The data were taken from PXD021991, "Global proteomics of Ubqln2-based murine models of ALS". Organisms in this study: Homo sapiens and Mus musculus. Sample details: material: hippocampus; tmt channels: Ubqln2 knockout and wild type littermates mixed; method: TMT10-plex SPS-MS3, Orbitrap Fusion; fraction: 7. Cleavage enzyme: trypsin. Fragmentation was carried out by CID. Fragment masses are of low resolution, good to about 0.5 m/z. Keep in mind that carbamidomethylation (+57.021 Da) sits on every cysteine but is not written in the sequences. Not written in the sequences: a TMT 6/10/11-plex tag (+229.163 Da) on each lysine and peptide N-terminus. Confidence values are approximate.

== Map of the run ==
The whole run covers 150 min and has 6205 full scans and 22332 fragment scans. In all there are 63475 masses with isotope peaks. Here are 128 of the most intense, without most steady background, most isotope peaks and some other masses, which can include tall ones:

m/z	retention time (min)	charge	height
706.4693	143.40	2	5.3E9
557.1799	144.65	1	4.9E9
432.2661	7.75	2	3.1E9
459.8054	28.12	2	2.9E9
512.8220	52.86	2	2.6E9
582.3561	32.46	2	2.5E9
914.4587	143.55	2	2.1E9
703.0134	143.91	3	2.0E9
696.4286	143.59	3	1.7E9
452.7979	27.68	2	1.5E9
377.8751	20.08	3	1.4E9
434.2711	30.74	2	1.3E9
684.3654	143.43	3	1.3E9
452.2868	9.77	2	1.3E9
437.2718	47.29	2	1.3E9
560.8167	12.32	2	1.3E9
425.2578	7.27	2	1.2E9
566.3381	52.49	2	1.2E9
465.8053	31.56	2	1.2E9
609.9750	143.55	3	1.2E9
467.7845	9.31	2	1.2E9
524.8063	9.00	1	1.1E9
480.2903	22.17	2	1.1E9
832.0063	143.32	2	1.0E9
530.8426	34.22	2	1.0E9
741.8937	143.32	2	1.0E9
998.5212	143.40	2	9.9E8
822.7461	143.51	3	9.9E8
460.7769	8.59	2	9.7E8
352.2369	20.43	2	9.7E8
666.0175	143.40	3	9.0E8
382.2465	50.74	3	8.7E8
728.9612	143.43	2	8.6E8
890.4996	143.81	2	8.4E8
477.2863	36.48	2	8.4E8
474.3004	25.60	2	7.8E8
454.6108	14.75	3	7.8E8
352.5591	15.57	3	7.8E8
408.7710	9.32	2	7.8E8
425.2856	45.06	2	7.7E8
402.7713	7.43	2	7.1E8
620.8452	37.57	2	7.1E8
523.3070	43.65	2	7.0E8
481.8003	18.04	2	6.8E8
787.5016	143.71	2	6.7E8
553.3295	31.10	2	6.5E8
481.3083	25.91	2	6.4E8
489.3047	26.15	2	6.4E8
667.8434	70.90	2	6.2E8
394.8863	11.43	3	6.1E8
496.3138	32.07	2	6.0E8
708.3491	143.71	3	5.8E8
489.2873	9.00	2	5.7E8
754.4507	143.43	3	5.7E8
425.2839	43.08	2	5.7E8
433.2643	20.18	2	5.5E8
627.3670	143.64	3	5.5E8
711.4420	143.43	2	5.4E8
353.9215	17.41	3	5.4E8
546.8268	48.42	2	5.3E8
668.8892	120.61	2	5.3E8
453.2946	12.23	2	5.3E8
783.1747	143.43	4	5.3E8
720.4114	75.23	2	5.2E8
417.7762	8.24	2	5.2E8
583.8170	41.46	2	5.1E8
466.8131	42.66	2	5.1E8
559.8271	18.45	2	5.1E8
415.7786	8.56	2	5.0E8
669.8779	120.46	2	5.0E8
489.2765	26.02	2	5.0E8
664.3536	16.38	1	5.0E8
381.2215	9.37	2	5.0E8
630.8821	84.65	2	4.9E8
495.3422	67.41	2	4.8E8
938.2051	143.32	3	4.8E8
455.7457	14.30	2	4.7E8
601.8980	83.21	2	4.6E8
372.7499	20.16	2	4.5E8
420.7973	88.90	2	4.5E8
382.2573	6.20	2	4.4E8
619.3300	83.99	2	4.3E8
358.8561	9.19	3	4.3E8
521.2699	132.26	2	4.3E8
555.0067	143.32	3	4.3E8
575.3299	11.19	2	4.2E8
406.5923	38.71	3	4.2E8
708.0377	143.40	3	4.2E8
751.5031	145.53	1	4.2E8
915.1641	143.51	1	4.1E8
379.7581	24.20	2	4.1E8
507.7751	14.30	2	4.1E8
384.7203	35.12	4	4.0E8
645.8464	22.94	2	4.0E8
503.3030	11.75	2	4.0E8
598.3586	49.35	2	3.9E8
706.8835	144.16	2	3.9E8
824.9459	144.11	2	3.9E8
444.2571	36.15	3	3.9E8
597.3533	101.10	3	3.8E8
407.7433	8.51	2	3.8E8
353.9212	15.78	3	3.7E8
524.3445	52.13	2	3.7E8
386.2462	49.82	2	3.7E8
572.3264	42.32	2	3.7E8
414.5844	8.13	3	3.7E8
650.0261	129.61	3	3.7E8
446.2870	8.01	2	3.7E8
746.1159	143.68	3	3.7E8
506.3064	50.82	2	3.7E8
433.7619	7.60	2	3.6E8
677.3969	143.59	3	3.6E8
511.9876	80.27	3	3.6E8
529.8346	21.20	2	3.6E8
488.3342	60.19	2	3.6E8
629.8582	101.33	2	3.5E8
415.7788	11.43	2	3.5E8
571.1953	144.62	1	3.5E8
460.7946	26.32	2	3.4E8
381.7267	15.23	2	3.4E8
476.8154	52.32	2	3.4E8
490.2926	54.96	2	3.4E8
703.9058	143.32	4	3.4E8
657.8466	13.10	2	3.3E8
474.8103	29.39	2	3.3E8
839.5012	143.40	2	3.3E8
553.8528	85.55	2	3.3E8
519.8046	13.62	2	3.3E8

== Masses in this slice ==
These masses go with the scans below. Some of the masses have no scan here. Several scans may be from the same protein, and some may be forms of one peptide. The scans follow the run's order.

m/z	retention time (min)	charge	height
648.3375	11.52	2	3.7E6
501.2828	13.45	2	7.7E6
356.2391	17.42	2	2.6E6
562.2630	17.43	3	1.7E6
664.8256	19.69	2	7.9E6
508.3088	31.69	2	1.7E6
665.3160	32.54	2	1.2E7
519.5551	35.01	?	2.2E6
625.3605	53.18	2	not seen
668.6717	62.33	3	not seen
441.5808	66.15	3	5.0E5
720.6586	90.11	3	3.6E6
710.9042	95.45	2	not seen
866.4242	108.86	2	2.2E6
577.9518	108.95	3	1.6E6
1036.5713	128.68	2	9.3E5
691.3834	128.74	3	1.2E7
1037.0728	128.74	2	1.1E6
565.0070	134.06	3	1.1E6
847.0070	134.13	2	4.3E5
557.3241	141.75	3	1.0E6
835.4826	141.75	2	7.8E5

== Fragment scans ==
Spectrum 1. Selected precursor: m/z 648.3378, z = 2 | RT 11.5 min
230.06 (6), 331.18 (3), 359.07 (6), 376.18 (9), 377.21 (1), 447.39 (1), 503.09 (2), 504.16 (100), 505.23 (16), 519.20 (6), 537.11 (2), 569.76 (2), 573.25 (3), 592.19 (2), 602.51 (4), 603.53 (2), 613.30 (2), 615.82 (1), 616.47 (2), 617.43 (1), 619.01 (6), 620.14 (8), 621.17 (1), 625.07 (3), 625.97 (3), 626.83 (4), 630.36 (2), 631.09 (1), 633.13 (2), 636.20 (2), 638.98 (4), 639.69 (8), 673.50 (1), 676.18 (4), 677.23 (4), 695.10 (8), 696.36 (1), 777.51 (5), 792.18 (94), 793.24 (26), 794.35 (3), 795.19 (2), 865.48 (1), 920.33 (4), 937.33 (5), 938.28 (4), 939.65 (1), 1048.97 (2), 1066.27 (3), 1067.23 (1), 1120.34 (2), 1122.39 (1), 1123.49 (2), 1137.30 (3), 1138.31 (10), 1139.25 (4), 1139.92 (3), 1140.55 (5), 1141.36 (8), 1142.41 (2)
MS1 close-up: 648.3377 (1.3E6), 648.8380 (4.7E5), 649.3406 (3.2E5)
Annotation: 376.18: y1 +K, 504.16: y3 +GA, 676.18: y5 +GN(+0.98), 937.33: y7 +CT, 359.07: b1 +E, 519.20: b2 +C, 620.14: b3 +T, 677.23: b4 +G, 792.18: b5 +N(+0.98), 331.18: a1, 377.21: y1 isotope, 505.23: y3 isotope, 621.17: b3 isotope, 793.24: b5 isotope
Interpretation: ECTGN(+0.98)GAK
Match confidence: 99%
From: Junctophilin-3 (Jph3, Q9ET77)

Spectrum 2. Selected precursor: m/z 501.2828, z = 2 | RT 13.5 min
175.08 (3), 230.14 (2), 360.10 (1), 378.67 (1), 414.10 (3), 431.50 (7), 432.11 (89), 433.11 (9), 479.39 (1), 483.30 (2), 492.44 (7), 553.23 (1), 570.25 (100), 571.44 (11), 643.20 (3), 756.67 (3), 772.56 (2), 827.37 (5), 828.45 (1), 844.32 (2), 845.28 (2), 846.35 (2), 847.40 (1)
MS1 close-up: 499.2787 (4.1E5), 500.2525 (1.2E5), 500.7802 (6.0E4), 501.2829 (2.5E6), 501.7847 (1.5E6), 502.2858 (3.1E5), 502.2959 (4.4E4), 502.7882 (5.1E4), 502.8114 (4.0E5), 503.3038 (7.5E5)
Annotation: 175.08: y1 +R, 570.25: y5, 432.11: b2 +SD, 643.20: b4 +PN, 827.37: b6 +LA, 414.10: b2-H2O, 492.44: precursor-H2O++, 433.11: b2 isotope, 571.44: y5 isotope, 828.45: b6 isotope
Interpretation: SDPNLAR
Match confidence: 95%
From: Regulating synaptic membrane exocytosis 1 (Rims1, F6VBV0) (or a close relative)

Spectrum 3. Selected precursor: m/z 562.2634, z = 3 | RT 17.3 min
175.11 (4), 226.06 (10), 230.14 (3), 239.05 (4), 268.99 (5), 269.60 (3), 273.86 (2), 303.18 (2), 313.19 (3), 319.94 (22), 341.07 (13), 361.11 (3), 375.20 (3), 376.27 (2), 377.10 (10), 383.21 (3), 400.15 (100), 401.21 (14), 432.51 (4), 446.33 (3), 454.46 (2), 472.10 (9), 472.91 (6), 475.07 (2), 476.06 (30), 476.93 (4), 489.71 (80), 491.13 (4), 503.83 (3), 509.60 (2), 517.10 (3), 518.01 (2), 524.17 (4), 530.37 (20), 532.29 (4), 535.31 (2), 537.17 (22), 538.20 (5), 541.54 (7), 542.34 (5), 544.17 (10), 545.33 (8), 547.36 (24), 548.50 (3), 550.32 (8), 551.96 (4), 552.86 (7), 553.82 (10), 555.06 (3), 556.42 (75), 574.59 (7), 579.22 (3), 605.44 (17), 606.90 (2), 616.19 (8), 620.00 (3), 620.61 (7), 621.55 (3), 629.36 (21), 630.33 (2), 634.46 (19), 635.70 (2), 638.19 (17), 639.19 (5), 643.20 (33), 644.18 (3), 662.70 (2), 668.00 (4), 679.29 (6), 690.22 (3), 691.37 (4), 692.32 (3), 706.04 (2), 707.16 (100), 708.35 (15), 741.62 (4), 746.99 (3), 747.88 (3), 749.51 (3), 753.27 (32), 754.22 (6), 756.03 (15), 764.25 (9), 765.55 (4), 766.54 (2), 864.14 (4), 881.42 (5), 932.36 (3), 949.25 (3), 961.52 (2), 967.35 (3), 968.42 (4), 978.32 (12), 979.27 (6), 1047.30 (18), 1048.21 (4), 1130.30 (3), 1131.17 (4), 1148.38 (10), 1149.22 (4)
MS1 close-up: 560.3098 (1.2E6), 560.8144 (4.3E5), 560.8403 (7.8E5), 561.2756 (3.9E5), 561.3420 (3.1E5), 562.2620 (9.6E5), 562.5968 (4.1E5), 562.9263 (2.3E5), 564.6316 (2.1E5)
Annotation: 400.15: y3 +PQR, 537.17: y4 +H, 638.19: y5 +T, 753.27: y6 +D, 377.10: y6++, 978.32: y8 +PQ, 489.71: y8++, 605.44: y10++ +AC, 662.70: y11++ +D, 361.11: b1 +M, 476.06: b2 +D, 707.16: b4 +AC, 932.36: b6 +PQ, 1047.30: b7 +D, 1148.38: b8 +T, 643.20: b9++ +H, 756.03: b11++ +PQ, 556.42: precursor-H2O+++, 401.21: y3 isotope, 476.93: b2 isotope, 538.20: y4 isotope, 639.19: y5 isotope, 708.35: b4 isotope, 754.22: y6 isotope, 979.27: y8 isotope, 1048.21: b7 isotope, 1149.22: b8 isotope
Interpretation: MDACPQDTHPQR
Match confidence: 99%
From: Junctophilin-3 (Jph3, Q9ET77)

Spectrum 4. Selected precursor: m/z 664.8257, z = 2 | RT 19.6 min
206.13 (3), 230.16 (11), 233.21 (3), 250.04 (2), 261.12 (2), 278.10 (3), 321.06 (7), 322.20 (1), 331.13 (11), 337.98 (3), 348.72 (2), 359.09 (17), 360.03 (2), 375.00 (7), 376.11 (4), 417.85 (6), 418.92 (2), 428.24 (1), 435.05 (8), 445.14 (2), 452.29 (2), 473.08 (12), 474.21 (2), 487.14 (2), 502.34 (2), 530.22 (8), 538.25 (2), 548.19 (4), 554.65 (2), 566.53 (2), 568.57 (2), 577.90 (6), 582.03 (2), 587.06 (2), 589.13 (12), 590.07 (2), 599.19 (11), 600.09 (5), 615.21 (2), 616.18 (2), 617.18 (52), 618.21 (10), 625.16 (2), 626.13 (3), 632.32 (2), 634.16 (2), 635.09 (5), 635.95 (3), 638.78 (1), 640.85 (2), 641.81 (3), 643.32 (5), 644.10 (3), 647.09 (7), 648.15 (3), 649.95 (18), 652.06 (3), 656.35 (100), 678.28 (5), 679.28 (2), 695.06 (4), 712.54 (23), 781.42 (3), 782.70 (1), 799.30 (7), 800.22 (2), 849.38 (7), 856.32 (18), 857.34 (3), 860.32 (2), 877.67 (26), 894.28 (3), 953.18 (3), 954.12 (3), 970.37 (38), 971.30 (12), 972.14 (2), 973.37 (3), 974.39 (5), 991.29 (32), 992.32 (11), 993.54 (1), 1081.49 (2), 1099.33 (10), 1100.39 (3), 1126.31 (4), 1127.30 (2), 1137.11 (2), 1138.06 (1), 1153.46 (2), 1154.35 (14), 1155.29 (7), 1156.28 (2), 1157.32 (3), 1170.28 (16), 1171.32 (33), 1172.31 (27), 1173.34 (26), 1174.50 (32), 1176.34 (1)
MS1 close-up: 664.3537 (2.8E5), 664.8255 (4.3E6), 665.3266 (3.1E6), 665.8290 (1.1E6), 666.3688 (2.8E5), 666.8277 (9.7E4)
Annotation: 337.98: y2 +YR, 452.29: y3 +N, 712.54: y5 +PY, 799.30: y6 +S, 856.32: y7 +G, 970.37: y8 +N, 359.09: b1 +E, 473.08: b2 +N, 530.22: b3 +G, 617.18: b4 +S, 991.29: b7 +PYN, 1154.35: b8 +Y, 321.06: y2-NH3, 435.05: y3-NH3, 781.42: y6-H2O, 599.19: b4-H2O, 860.32: b6-NH3, 973.37: b7-H2O, 974.39: b7-NH3, 331.13: a1, 445.14: a2, 589.13: a4, 849.38: a6, 360.03: b1 isotope, 474.21: b2 isotope, 618.21: b4 isotope, 800.22: y6 isotope, 857.34: y7 isotope, 971.30: y8 isotope, 992.32: b7 isotope, 1155.29: b8 isotope
Interpretation: ENGSPYNYR
Match confidence: 99%
From: Signal-induced proliferation-associated 1-like protein 1 (Sipa1l1, Q8C0T5)

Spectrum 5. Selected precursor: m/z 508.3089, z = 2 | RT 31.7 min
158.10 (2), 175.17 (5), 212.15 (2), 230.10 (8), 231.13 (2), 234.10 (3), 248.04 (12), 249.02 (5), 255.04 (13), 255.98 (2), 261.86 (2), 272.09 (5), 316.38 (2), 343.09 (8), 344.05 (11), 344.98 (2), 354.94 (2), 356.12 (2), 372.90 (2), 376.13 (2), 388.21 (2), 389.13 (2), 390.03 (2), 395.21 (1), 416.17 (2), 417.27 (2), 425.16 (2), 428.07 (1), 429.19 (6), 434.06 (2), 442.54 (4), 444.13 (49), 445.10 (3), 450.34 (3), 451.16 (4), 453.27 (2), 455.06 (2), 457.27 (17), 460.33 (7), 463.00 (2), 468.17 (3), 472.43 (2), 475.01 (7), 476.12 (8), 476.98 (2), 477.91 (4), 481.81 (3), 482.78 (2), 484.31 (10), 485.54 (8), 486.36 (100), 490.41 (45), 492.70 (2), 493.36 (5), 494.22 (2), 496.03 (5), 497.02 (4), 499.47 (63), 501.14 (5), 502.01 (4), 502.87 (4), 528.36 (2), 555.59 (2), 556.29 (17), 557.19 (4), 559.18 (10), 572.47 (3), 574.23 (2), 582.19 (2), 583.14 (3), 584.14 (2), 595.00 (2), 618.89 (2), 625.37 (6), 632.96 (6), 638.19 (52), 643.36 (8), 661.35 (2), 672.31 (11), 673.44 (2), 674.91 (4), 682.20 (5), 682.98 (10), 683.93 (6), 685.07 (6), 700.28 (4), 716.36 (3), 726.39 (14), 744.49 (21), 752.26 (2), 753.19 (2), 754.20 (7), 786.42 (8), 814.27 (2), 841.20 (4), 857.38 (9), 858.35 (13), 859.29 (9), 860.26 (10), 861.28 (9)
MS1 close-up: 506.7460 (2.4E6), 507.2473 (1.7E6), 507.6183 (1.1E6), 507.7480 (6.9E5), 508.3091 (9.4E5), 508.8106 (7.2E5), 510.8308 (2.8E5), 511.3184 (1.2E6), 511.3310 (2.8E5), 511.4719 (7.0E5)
Annotation: 175.17: y1 +R, 272.09: y2 +P, 559.18: y5 +VST, 672.31: y6 +L, 344.05: b1 +N, 457.27: b2 +L, 556.29: b3 +V, 643.36: b4 +S, 744.49: b5 +T, 255.04: y2-NH3, 625.37: b4-H2O, 726.39: b5-H2O, 429.19: a2, 716.36: a5, 499.47: precursor-H2O++, 557.19: b3 isotope, 673.44: y6 isotope
Interpretation: NLVSTPR
Match confidence: 85%
From: Transmembrane protein 74 (Tmem74, Q8BQU7)

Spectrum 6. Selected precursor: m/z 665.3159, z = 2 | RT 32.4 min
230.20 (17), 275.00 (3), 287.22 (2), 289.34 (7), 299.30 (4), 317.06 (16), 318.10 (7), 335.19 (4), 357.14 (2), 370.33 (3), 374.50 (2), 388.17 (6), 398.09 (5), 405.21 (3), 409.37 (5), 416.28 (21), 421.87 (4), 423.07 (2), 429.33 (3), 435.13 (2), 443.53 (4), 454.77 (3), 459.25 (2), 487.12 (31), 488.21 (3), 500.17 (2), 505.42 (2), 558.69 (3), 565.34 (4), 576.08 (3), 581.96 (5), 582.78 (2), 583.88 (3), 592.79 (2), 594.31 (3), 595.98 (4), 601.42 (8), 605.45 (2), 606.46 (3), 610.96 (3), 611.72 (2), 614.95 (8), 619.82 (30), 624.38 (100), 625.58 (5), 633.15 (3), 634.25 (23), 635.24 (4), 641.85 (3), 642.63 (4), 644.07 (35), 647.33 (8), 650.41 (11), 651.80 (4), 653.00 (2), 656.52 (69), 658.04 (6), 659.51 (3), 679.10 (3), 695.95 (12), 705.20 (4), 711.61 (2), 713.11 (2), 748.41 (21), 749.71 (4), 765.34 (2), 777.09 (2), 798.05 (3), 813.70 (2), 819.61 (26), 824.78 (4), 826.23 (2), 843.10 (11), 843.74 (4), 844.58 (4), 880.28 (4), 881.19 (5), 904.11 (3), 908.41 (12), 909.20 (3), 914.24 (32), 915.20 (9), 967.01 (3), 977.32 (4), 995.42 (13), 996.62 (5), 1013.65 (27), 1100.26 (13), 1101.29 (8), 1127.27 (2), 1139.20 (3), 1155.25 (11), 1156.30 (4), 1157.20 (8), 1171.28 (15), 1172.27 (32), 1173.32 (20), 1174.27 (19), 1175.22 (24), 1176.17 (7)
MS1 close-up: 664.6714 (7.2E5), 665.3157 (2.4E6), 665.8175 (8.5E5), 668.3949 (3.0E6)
Annotation: 695.95: y5, 843.10: y6 +F, 914.24: y7 +A, 317.06: b1 +S, 416.28: b2 +V, 487.12: b3 +A, 634.25: b4 +F, 748.41: b5 +N, 908.41: b6 +C, 995.42: b7 +S, 1155.25: b8 +C, 679.10: y5-NH3, 826.23: y6-NH3, 398.09: b2-H2O, 977.32: b7-H2O, 388.17: a2, 459.25: a3, 656.52: precursor-H2O++, 488.21: b3 isotope, 635.24: b4 isotope, 915.20: y7 isotope, 1156.30: b8 isotope
Interpretation: SVAFNCSCR
Match confidence: 99%
From: Signal-induced proliferation-associated 1-like protein 1 (Sipa1l1, Q8C0T5)

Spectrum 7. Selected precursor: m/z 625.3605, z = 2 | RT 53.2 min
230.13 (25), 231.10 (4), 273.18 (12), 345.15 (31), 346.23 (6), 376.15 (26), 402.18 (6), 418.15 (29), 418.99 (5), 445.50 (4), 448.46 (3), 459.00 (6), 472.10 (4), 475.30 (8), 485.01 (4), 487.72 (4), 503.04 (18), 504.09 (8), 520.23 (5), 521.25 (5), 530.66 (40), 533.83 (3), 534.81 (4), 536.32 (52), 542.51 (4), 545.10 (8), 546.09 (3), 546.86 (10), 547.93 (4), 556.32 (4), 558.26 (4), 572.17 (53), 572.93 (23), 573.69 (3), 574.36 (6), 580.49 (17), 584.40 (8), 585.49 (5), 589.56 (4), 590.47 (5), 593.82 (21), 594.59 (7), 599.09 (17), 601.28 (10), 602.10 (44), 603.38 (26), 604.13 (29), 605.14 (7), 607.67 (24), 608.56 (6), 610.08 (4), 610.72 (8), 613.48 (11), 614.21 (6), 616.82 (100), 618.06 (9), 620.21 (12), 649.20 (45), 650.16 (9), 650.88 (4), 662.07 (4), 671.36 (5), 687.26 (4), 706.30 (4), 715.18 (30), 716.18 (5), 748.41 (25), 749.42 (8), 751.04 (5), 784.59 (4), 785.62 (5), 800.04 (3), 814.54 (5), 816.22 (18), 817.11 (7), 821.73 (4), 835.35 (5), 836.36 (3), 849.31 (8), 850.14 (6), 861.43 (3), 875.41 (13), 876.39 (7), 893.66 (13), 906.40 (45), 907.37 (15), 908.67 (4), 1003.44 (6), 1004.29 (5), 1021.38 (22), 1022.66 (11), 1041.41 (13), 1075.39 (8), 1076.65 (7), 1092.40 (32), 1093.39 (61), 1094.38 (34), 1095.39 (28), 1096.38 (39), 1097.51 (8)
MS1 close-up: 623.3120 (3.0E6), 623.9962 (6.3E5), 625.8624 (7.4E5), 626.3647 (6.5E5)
Annotation: -
Interpretation: no peptide assigned

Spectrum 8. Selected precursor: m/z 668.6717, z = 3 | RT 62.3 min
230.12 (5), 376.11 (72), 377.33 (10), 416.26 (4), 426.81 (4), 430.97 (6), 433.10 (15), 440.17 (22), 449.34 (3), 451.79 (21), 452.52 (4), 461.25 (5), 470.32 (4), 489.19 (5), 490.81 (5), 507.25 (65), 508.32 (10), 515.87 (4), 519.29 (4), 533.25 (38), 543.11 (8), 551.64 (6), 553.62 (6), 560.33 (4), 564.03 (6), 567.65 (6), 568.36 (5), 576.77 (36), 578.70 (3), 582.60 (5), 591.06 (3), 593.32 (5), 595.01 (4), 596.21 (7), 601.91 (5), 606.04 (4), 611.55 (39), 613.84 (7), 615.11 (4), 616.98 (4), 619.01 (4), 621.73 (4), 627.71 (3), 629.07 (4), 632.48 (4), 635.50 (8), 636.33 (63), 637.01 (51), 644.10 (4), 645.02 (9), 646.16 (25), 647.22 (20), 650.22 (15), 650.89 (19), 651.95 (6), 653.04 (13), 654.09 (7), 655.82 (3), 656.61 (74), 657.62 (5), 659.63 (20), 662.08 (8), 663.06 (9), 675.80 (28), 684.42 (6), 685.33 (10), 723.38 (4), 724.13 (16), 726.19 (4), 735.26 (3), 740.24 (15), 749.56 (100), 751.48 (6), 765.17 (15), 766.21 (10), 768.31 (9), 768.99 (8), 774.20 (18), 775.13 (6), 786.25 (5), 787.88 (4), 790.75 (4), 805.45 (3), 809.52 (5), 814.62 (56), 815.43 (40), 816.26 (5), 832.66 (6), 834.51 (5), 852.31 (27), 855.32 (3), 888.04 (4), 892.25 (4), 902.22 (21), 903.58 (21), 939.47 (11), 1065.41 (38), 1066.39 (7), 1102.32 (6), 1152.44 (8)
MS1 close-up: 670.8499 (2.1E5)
Annotation: 376.11: y1 +K, 507.25: y2 +M, 636.33: y3 +E, 765.17: y4 +E, 852.31: y5 +S, 939.47: y6 +S, 1102.32: y7 +Y, 551.64: y7++, 646.16: b4, 774.20: b5 +Q, 902.22: b7 +GA, 451.79: b7++, 1065.41: b8 +Y, 533.25: b8++, 1152.44: b9 +S, 576.77: b9++, 685.33: b11++ +SE, 749.56: b12++ +E, 814.62: b13++ +M, 675.80: b11-H2O++, 740.24: b12-H2O++, 508.32: y2 isotope, 766.21: y4 isotope, 775.13: b5 isotope, 1066.39: b8 isotope
Interpretation: ESTVQGAYSSEEMK
Match confidence: 99%
From: General transcription factor IIE subunit 1 (Gtf2e1, Q9D0D5)

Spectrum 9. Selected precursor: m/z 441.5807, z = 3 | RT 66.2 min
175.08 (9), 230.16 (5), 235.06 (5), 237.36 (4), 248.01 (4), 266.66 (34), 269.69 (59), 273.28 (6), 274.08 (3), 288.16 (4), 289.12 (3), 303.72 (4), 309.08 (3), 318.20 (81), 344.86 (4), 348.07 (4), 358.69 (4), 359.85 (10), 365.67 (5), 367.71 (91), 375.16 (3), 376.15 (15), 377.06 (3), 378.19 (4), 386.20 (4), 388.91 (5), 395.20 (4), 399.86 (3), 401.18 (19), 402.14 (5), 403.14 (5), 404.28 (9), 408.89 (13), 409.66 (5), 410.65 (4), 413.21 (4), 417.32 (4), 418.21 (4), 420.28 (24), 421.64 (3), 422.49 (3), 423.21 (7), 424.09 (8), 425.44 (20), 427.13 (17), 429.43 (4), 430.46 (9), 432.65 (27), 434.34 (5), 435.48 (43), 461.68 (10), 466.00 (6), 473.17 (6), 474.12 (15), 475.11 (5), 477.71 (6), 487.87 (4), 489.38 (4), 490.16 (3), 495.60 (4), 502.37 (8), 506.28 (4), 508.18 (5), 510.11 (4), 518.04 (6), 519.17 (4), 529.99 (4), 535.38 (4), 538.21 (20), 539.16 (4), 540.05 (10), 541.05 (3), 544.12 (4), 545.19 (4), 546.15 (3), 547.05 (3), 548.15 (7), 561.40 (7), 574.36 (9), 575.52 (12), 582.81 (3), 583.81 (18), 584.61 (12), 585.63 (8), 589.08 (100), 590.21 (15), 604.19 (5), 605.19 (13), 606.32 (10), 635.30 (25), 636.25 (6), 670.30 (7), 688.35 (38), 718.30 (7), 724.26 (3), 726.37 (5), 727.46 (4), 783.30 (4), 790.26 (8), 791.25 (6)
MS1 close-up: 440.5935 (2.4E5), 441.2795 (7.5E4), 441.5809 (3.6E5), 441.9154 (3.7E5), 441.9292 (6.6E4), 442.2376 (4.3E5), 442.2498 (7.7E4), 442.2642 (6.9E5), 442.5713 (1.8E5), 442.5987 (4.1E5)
Annotation: 175.08: y1 +R, 288.16: y2 +L, 401.18: y3 +I, 538.21: y4 +H, 269.69: y4++, 635.30: y5 +P, 318.20: y5++, 367.71: y6++ +V, 425.44: y7++ +D, 474.12: b2 +DE, 589.08: b3 +D, 688.35: b4 +V, 461.68: b6++ +PH, 435.48: precursor-H2O+++, 402.14: y3 isotope, 475.11: b2 isotope, 539.16: y4 isotope, 590.21: b3 isotope, 636.25: y5 isotope
Interpretation: DEDVPHILR
Match confidence: 99%
From: Adenomatous polyposis coli protein 2 (Apc2, Q9Z1K7)

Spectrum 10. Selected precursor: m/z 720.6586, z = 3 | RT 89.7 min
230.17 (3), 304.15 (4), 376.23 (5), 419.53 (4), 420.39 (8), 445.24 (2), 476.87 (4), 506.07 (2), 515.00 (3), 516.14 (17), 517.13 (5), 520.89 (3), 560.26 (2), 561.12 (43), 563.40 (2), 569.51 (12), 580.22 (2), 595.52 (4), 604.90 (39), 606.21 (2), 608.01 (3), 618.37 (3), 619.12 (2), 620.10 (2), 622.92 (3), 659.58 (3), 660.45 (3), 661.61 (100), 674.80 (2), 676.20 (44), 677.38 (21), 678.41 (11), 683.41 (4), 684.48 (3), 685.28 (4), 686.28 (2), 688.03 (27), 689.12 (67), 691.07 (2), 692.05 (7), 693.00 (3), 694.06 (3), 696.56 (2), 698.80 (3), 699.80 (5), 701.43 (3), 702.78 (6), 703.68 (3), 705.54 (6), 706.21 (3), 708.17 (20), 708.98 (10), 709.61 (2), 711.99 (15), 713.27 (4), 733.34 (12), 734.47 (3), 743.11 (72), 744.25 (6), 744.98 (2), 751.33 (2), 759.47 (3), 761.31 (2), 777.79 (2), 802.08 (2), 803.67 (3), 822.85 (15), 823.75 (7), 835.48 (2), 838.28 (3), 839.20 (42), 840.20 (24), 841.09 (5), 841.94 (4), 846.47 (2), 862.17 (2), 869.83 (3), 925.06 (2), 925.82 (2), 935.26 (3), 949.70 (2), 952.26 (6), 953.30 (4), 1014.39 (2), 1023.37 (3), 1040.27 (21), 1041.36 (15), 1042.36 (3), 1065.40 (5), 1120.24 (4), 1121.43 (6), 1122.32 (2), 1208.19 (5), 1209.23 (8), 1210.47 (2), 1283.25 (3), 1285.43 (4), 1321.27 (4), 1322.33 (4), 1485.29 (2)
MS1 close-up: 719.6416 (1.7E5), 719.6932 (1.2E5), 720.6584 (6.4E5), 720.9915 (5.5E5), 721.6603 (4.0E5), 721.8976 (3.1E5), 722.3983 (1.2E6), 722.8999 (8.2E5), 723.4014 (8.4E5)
Annotation: 304.15: y2 +ER, 516.14: y4 +PD, 676.20: y5 +C, 839.20: y6 +Y, 952.26: y7 +L, 1023.37: y8 +A, 561.12: y9++ +P, 618.37: y10++ +D, 1322.33: y11 +S, 838.28: b5, 1040.27: b7 +SD, 569.51: b8++ +P, 604.90: b9++ +A, 743.11: b11++ +LY, 822.85: b12++ +C, 661.61: y11++ or b10++, 517.13: y4 isotope, 677.38: y5 isotope, 840.20: y6 isotope, 953.30: y7 isotope, 1041.36: b7 isotope
Interpretation: GDIYCSDPALYCPDER
Match confidence: 99%
From: Brain-enriched guanylate kinase-associated protein (Begain, Q68EF6)

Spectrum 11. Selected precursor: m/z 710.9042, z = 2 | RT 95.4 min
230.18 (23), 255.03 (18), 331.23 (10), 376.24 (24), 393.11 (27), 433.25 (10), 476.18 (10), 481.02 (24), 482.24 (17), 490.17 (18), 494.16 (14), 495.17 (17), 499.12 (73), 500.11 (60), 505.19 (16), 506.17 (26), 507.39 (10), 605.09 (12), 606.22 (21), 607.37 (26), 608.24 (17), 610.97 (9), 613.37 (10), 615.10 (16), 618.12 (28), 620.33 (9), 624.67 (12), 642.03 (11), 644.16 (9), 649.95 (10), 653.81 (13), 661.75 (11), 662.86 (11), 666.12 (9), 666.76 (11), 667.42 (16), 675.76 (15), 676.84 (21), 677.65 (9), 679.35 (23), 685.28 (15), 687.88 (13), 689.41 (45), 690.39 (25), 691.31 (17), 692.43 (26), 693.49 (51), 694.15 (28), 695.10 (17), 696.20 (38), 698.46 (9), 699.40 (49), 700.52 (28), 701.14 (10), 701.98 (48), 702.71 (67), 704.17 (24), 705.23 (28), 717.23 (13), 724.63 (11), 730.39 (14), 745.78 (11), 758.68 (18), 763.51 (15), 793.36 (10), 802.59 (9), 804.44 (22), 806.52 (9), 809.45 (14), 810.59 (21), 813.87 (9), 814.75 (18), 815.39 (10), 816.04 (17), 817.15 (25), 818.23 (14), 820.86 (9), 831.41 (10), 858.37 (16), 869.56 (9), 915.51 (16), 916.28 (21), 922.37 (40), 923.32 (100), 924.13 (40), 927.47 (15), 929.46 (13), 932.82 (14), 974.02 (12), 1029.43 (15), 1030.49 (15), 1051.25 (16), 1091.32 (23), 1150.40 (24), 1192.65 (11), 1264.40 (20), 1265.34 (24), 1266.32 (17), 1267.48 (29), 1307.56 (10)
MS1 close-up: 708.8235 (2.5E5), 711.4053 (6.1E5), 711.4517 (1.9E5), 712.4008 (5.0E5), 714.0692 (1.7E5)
Annotation: -
Interpretation: no peptide assigned

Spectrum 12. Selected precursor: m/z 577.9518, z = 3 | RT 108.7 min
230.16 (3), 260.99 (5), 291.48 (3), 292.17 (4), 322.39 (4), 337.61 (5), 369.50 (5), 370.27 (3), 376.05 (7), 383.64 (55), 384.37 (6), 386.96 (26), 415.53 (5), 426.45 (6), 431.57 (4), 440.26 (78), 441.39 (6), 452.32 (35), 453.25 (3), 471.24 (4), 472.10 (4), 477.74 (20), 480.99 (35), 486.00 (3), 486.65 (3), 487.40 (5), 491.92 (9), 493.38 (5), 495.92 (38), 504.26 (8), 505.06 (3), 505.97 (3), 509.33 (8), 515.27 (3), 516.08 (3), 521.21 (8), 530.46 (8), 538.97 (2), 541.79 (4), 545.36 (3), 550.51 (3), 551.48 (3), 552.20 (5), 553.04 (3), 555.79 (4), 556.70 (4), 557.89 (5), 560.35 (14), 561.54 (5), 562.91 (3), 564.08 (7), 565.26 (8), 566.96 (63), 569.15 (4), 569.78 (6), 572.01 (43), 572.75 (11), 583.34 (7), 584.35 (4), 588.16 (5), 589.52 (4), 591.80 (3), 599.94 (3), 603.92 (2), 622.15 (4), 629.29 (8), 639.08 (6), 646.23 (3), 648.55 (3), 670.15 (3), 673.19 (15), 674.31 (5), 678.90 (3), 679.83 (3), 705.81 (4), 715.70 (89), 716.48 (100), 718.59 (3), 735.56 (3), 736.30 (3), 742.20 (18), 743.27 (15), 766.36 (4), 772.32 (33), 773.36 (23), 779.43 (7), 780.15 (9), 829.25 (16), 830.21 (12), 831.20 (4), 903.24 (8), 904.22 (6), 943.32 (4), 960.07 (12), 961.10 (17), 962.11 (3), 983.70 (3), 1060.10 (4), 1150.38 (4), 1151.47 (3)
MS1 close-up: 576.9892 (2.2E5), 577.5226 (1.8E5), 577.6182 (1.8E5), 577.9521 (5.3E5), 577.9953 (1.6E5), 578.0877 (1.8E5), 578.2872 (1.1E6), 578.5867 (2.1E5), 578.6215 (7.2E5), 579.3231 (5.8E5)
Annotation: 742.20: y5, 829.25: y6 +S, 960.07: y7 +M, 480.99: y7++, 560.35: b3 +SNE, 673.19: b4 +L, 772.32: b5 +V, 903.24: b6 +M, 452.32: b6++, 495.92: b7++ +S, 1150.38: b8 +C, 566.96: b8-H2O++, 572.01: precursor-H2O+++, 561.54: b3 isotope, 674.31: b4 isotope, 1151.47: b8 isotope
Interpretation: SNELVMSCPYFR
Match confidence: 99%
From: Signal-induced proliferation-associated 1-like protein 1 (Sipa1l1, Q8C0T5)

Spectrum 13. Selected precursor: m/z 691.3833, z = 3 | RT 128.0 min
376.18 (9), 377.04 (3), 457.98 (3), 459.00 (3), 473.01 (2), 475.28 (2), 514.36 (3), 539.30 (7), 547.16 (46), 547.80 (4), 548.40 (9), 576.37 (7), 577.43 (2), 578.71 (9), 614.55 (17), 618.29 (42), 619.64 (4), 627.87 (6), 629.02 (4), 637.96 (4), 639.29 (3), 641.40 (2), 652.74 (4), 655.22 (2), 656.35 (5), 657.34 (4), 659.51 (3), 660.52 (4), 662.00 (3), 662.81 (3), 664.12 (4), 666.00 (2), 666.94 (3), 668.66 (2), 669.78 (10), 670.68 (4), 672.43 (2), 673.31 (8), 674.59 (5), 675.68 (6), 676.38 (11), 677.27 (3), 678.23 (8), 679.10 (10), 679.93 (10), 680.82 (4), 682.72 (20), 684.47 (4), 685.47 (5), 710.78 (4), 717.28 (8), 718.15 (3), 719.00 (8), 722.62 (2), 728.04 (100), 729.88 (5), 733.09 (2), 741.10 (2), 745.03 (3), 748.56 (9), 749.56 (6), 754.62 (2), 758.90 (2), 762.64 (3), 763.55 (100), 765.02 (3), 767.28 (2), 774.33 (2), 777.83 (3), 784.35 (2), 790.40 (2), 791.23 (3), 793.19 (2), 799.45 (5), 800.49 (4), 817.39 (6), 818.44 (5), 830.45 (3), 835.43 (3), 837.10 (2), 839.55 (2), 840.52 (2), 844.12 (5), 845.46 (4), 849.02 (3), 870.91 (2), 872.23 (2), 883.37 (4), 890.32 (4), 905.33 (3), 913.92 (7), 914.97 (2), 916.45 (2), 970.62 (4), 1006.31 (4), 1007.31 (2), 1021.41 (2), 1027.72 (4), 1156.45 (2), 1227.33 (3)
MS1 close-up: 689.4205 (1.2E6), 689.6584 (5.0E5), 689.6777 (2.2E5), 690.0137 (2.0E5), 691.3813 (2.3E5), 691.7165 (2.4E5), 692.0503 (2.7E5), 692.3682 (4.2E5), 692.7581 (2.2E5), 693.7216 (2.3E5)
Annotation: 547.16: y5, 618.29: y6 +A, 717.28: y7 +V, 845.46: y8 +Q, 916.45: y9 +A, 673.31: b5, 817.39: b7 +GS, 578.71: b10++ +PLE, 614.55: b11++ +A, 728.04: b13++ +QV, 763.55: b14++ +A, 376.18: y3-NH3, 748.56: y15-NH3++, 719.00: b13-H2O++, 669.78: b12-H2O++ or b12-NH3++, 377.04: y3-NH3 isotope, 718.15: y7 isotope
Interpretation: AASTLGSPLEAQVAPGFAR
Match confidence: 99%
From: Brain-enriched guanylate kinase-associated protein (Begain, Q68EF6)

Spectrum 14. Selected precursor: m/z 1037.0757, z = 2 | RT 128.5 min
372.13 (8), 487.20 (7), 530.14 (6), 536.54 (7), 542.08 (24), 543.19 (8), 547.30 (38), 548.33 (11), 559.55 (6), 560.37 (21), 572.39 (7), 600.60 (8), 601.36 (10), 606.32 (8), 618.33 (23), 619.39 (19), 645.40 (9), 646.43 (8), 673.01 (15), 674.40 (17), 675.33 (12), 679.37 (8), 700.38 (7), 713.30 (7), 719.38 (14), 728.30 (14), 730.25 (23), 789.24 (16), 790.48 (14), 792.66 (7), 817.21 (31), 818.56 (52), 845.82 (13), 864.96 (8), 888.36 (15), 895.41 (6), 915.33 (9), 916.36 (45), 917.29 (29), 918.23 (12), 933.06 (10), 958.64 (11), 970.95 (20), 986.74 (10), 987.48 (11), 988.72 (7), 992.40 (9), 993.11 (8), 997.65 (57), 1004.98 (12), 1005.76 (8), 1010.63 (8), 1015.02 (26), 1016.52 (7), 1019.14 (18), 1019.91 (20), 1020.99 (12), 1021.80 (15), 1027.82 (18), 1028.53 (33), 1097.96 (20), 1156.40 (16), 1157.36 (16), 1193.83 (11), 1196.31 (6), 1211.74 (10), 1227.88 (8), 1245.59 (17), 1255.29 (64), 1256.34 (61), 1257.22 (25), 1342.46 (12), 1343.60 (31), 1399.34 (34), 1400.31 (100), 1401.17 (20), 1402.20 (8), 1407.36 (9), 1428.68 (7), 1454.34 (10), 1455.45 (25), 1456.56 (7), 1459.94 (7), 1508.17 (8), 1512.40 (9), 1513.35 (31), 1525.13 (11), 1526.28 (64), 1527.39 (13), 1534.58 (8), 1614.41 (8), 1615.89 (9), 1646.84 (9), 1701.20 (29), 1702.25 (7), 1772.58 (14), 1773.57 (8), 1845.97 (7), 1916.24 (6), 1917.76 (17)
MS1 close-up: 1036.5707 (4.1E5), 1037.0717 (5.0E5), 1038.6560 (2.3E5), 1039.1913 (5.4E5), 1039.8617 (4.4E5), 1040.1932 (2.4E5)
Annotation: 547.30: y5, 618.33: y6 +A, 916.36: y9 +AQV, 1255.29: y12 +PLE, 1342.46: y13 +S, 1399.34: y14 +G, 372.13: b2 +AA, 560.37: b4 +ST, 730.25: b6 +LG, 817.21: b7 +S, 1156.40: b10 +PLE, 530.14: y5-NH3, 542.08: b4-H2O, 713.30: b6-NH3, 645.40: a5, 543.19: b4-H2O isotope, 548.33: y5 isotope, 917.29: y9 isotope, 1256.34: y12 isotope
Interpretation: AASTLGSPLEAQVAPGFAR via the M+1 peak
Match confidence: 99%
From: Brain-enriched guanylate kinase-associated protein (Begain, Q68EF6)

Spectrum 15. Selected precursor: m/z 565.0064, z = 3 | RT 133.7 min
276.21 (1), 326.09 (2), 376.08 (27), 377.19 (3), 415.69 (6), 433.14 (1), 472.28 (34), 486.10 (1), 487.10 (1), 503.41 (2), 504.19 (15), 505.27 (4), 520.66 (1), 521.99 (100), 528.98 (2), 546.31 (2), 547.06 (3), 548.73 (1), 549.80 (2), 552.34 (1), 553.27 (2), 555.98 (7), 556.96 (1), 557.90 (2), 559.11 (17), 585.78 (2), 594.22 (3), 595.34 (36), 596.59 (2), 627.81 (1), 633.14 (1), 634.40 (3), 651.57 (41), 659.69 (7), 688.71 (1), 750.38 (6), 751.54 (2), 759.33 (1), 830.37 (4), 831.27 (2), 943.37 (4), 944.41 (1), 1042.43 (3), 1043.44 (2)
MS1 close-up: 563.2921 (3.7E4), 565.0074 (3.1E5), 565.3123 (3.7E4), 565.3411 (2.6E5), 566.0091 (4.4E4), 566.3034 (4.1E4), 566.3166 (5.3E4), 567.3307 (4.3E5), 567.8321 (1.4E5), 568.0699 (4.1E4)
Annotation: 376.08: y1 +K, 504.19: y2 +Q, 326.09: y3++ +F, 750.38: y4 +V, 553.27: y8++, 759.33: b6, 830.37: b7 +A, 415.69: b7++, 943.37: b8 +L, 472.28: b8++, 1042.43: b9 +V, 521.99: b9++, 595.34: b10++ +F, 594.22: y9-H2O++, 559.11: precursor-H2O+++, 377.19: y1 isotope, 505.27: y2 isotope, 751.54: y4 isotope, 831.27: b7 isotope, 944.41: b8 isotope, 1043.44: b9 isotope
Interpretation: SGNTVAALVFQK
Match confidence: 99%
From: EEF1A lysine methyltransferase 2 (Eef1akmt2, Q9D853)

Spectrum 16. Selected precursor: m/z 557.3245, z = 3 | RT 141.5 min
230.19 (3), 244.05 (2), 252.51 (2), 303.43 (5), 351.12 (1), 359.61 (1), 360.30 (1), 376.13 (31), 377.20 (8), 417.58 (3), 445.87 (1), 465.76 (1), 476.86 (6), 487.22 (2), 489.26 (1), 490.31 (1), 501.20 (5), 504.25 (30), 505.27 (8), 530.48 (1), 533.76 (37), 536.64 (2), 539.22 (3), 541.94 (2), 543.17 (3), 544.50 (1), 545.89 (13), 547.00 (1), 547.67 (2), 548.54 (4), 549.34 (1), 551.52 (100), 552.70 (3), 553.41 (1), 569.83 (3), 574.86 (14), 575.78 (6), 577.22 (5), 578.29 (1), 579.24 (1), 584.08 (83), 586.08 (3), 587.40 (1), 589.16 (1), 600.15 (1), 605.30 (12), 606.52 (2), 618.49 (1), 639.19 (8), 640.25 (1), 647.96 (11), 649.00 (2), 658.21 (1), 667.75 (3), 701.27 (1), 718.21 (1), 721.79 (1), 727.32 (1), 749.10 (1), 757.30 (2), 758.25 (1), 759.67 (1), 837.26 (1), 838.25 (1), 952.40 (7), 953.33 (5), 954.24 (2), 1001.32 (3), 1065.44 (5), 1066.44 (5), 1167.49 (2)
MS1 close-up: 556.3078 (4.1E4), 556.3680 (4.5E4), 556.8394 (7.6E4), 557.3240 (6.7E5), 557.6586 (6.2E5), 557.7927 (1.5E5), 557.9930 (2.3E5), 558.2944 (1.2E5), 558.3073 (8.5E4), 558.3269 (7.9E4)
Annotation: 376.13: y1 +K, 504.25: y2 +Q, 605.30: y3 +T, 377.20: b1 +F, 577.22: b3 +LS, 952.40: b6 +PYD, 476.86: b6++, 1065.44: b7 +L, 533.76: b7++, 584.08: b8++ +T, 647.96: b9++ +Q, 487.22: y2-NH3, 574.86: b8-H2O++, 551.52: precursor-H2O+++, 505.27: y2 isotope, 578.29: b3 isotope, 953.33: b6 isotope
Interpretation: FLSPYDLTQK
Match confidence: 99%
From: Large ribosomal subunit protein uL16m (Mrpl16, Q99N93)

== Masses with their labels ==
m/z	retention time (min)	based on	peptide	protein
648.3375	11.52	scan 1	ECTGN(+0.98)GAK	Jph3
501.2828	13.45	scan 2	SDPNLAR	Rims1 (or a close relative)
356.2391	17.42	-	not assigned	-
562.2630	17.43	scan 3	MDACPQDTHPQR	Jph3
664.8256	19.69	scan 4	ENGSPYNYR	Sipa1l1
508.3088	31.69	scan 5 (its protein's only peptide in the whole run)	NLVSTPR	Tmem74 (rests on one peptide)
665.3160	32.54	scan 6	SVAFNCSCR	Sipa1l1
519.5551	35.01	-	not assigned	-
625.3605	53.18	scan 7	not assigned	-
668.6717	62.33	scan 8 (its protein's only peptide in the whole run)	ESTVQGAYSSEEMK	Gtf2e1 (rests on one peptide)
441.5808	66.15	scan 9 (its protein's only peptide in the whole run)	DEDVPHILR	Apc2 (rests on one peptide)
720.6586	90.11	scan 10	GDIYCSDPALYCPDER	Begain
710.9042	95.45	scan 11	not assigned	-
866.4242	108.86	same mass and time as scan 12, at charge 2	SNELVMSCPYFR	Sipa1l1
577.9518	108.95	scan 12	SNELVMSCPYFR	Sipa1l1
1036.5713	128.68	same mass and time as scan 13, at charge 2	AASTLGSPLEAQVAPGFAR	Begain
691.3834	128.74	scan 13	AASTLGSPLEAQVAPGFAR	Begain
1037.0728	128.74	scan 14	AASTLGSPLEAQVAPGFAR via the M+1 peak	Begain
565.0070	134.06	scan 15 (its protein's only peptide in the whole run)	SGNTVAALVFQK	Eef1akmt2 (rests on one peptide)
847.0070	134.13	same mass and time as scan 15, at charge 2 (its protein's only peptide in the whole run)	SGNTVAALVFQK	Eef1akmt2 (rests on one peptide)
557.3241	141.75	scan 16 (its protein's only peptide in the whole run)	FLSPYDLTQK	Mrpl16 (rests on one peptide)
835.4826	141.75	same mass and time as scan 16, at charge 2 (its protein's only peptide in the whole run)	FLSPYDLTQK	Mrpl16 (rests on one peptide)

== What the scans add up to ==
- Scans 1 and 3: 2 peptides of Junctophilin-3 (Jph3, Q9ET77). These scans cover residues 99-106 and 621-632 of its 744 residues.
- Scans 4, 6 and 12: 3 peptides of Signal-induced proliferation-associated 1-like protein 1 (Sipa1l1, Q8C0T5). These scans cover residues 407-418, 528-536 and 894-902 of its 1782 residues.
- Scans 10, 13 and 14: 2 peptides of Brain-enriched guanylate kinase-associated protein (Begain, Q68EF6). These scans cover residues 224-239 and 351-369 of its 600 residues.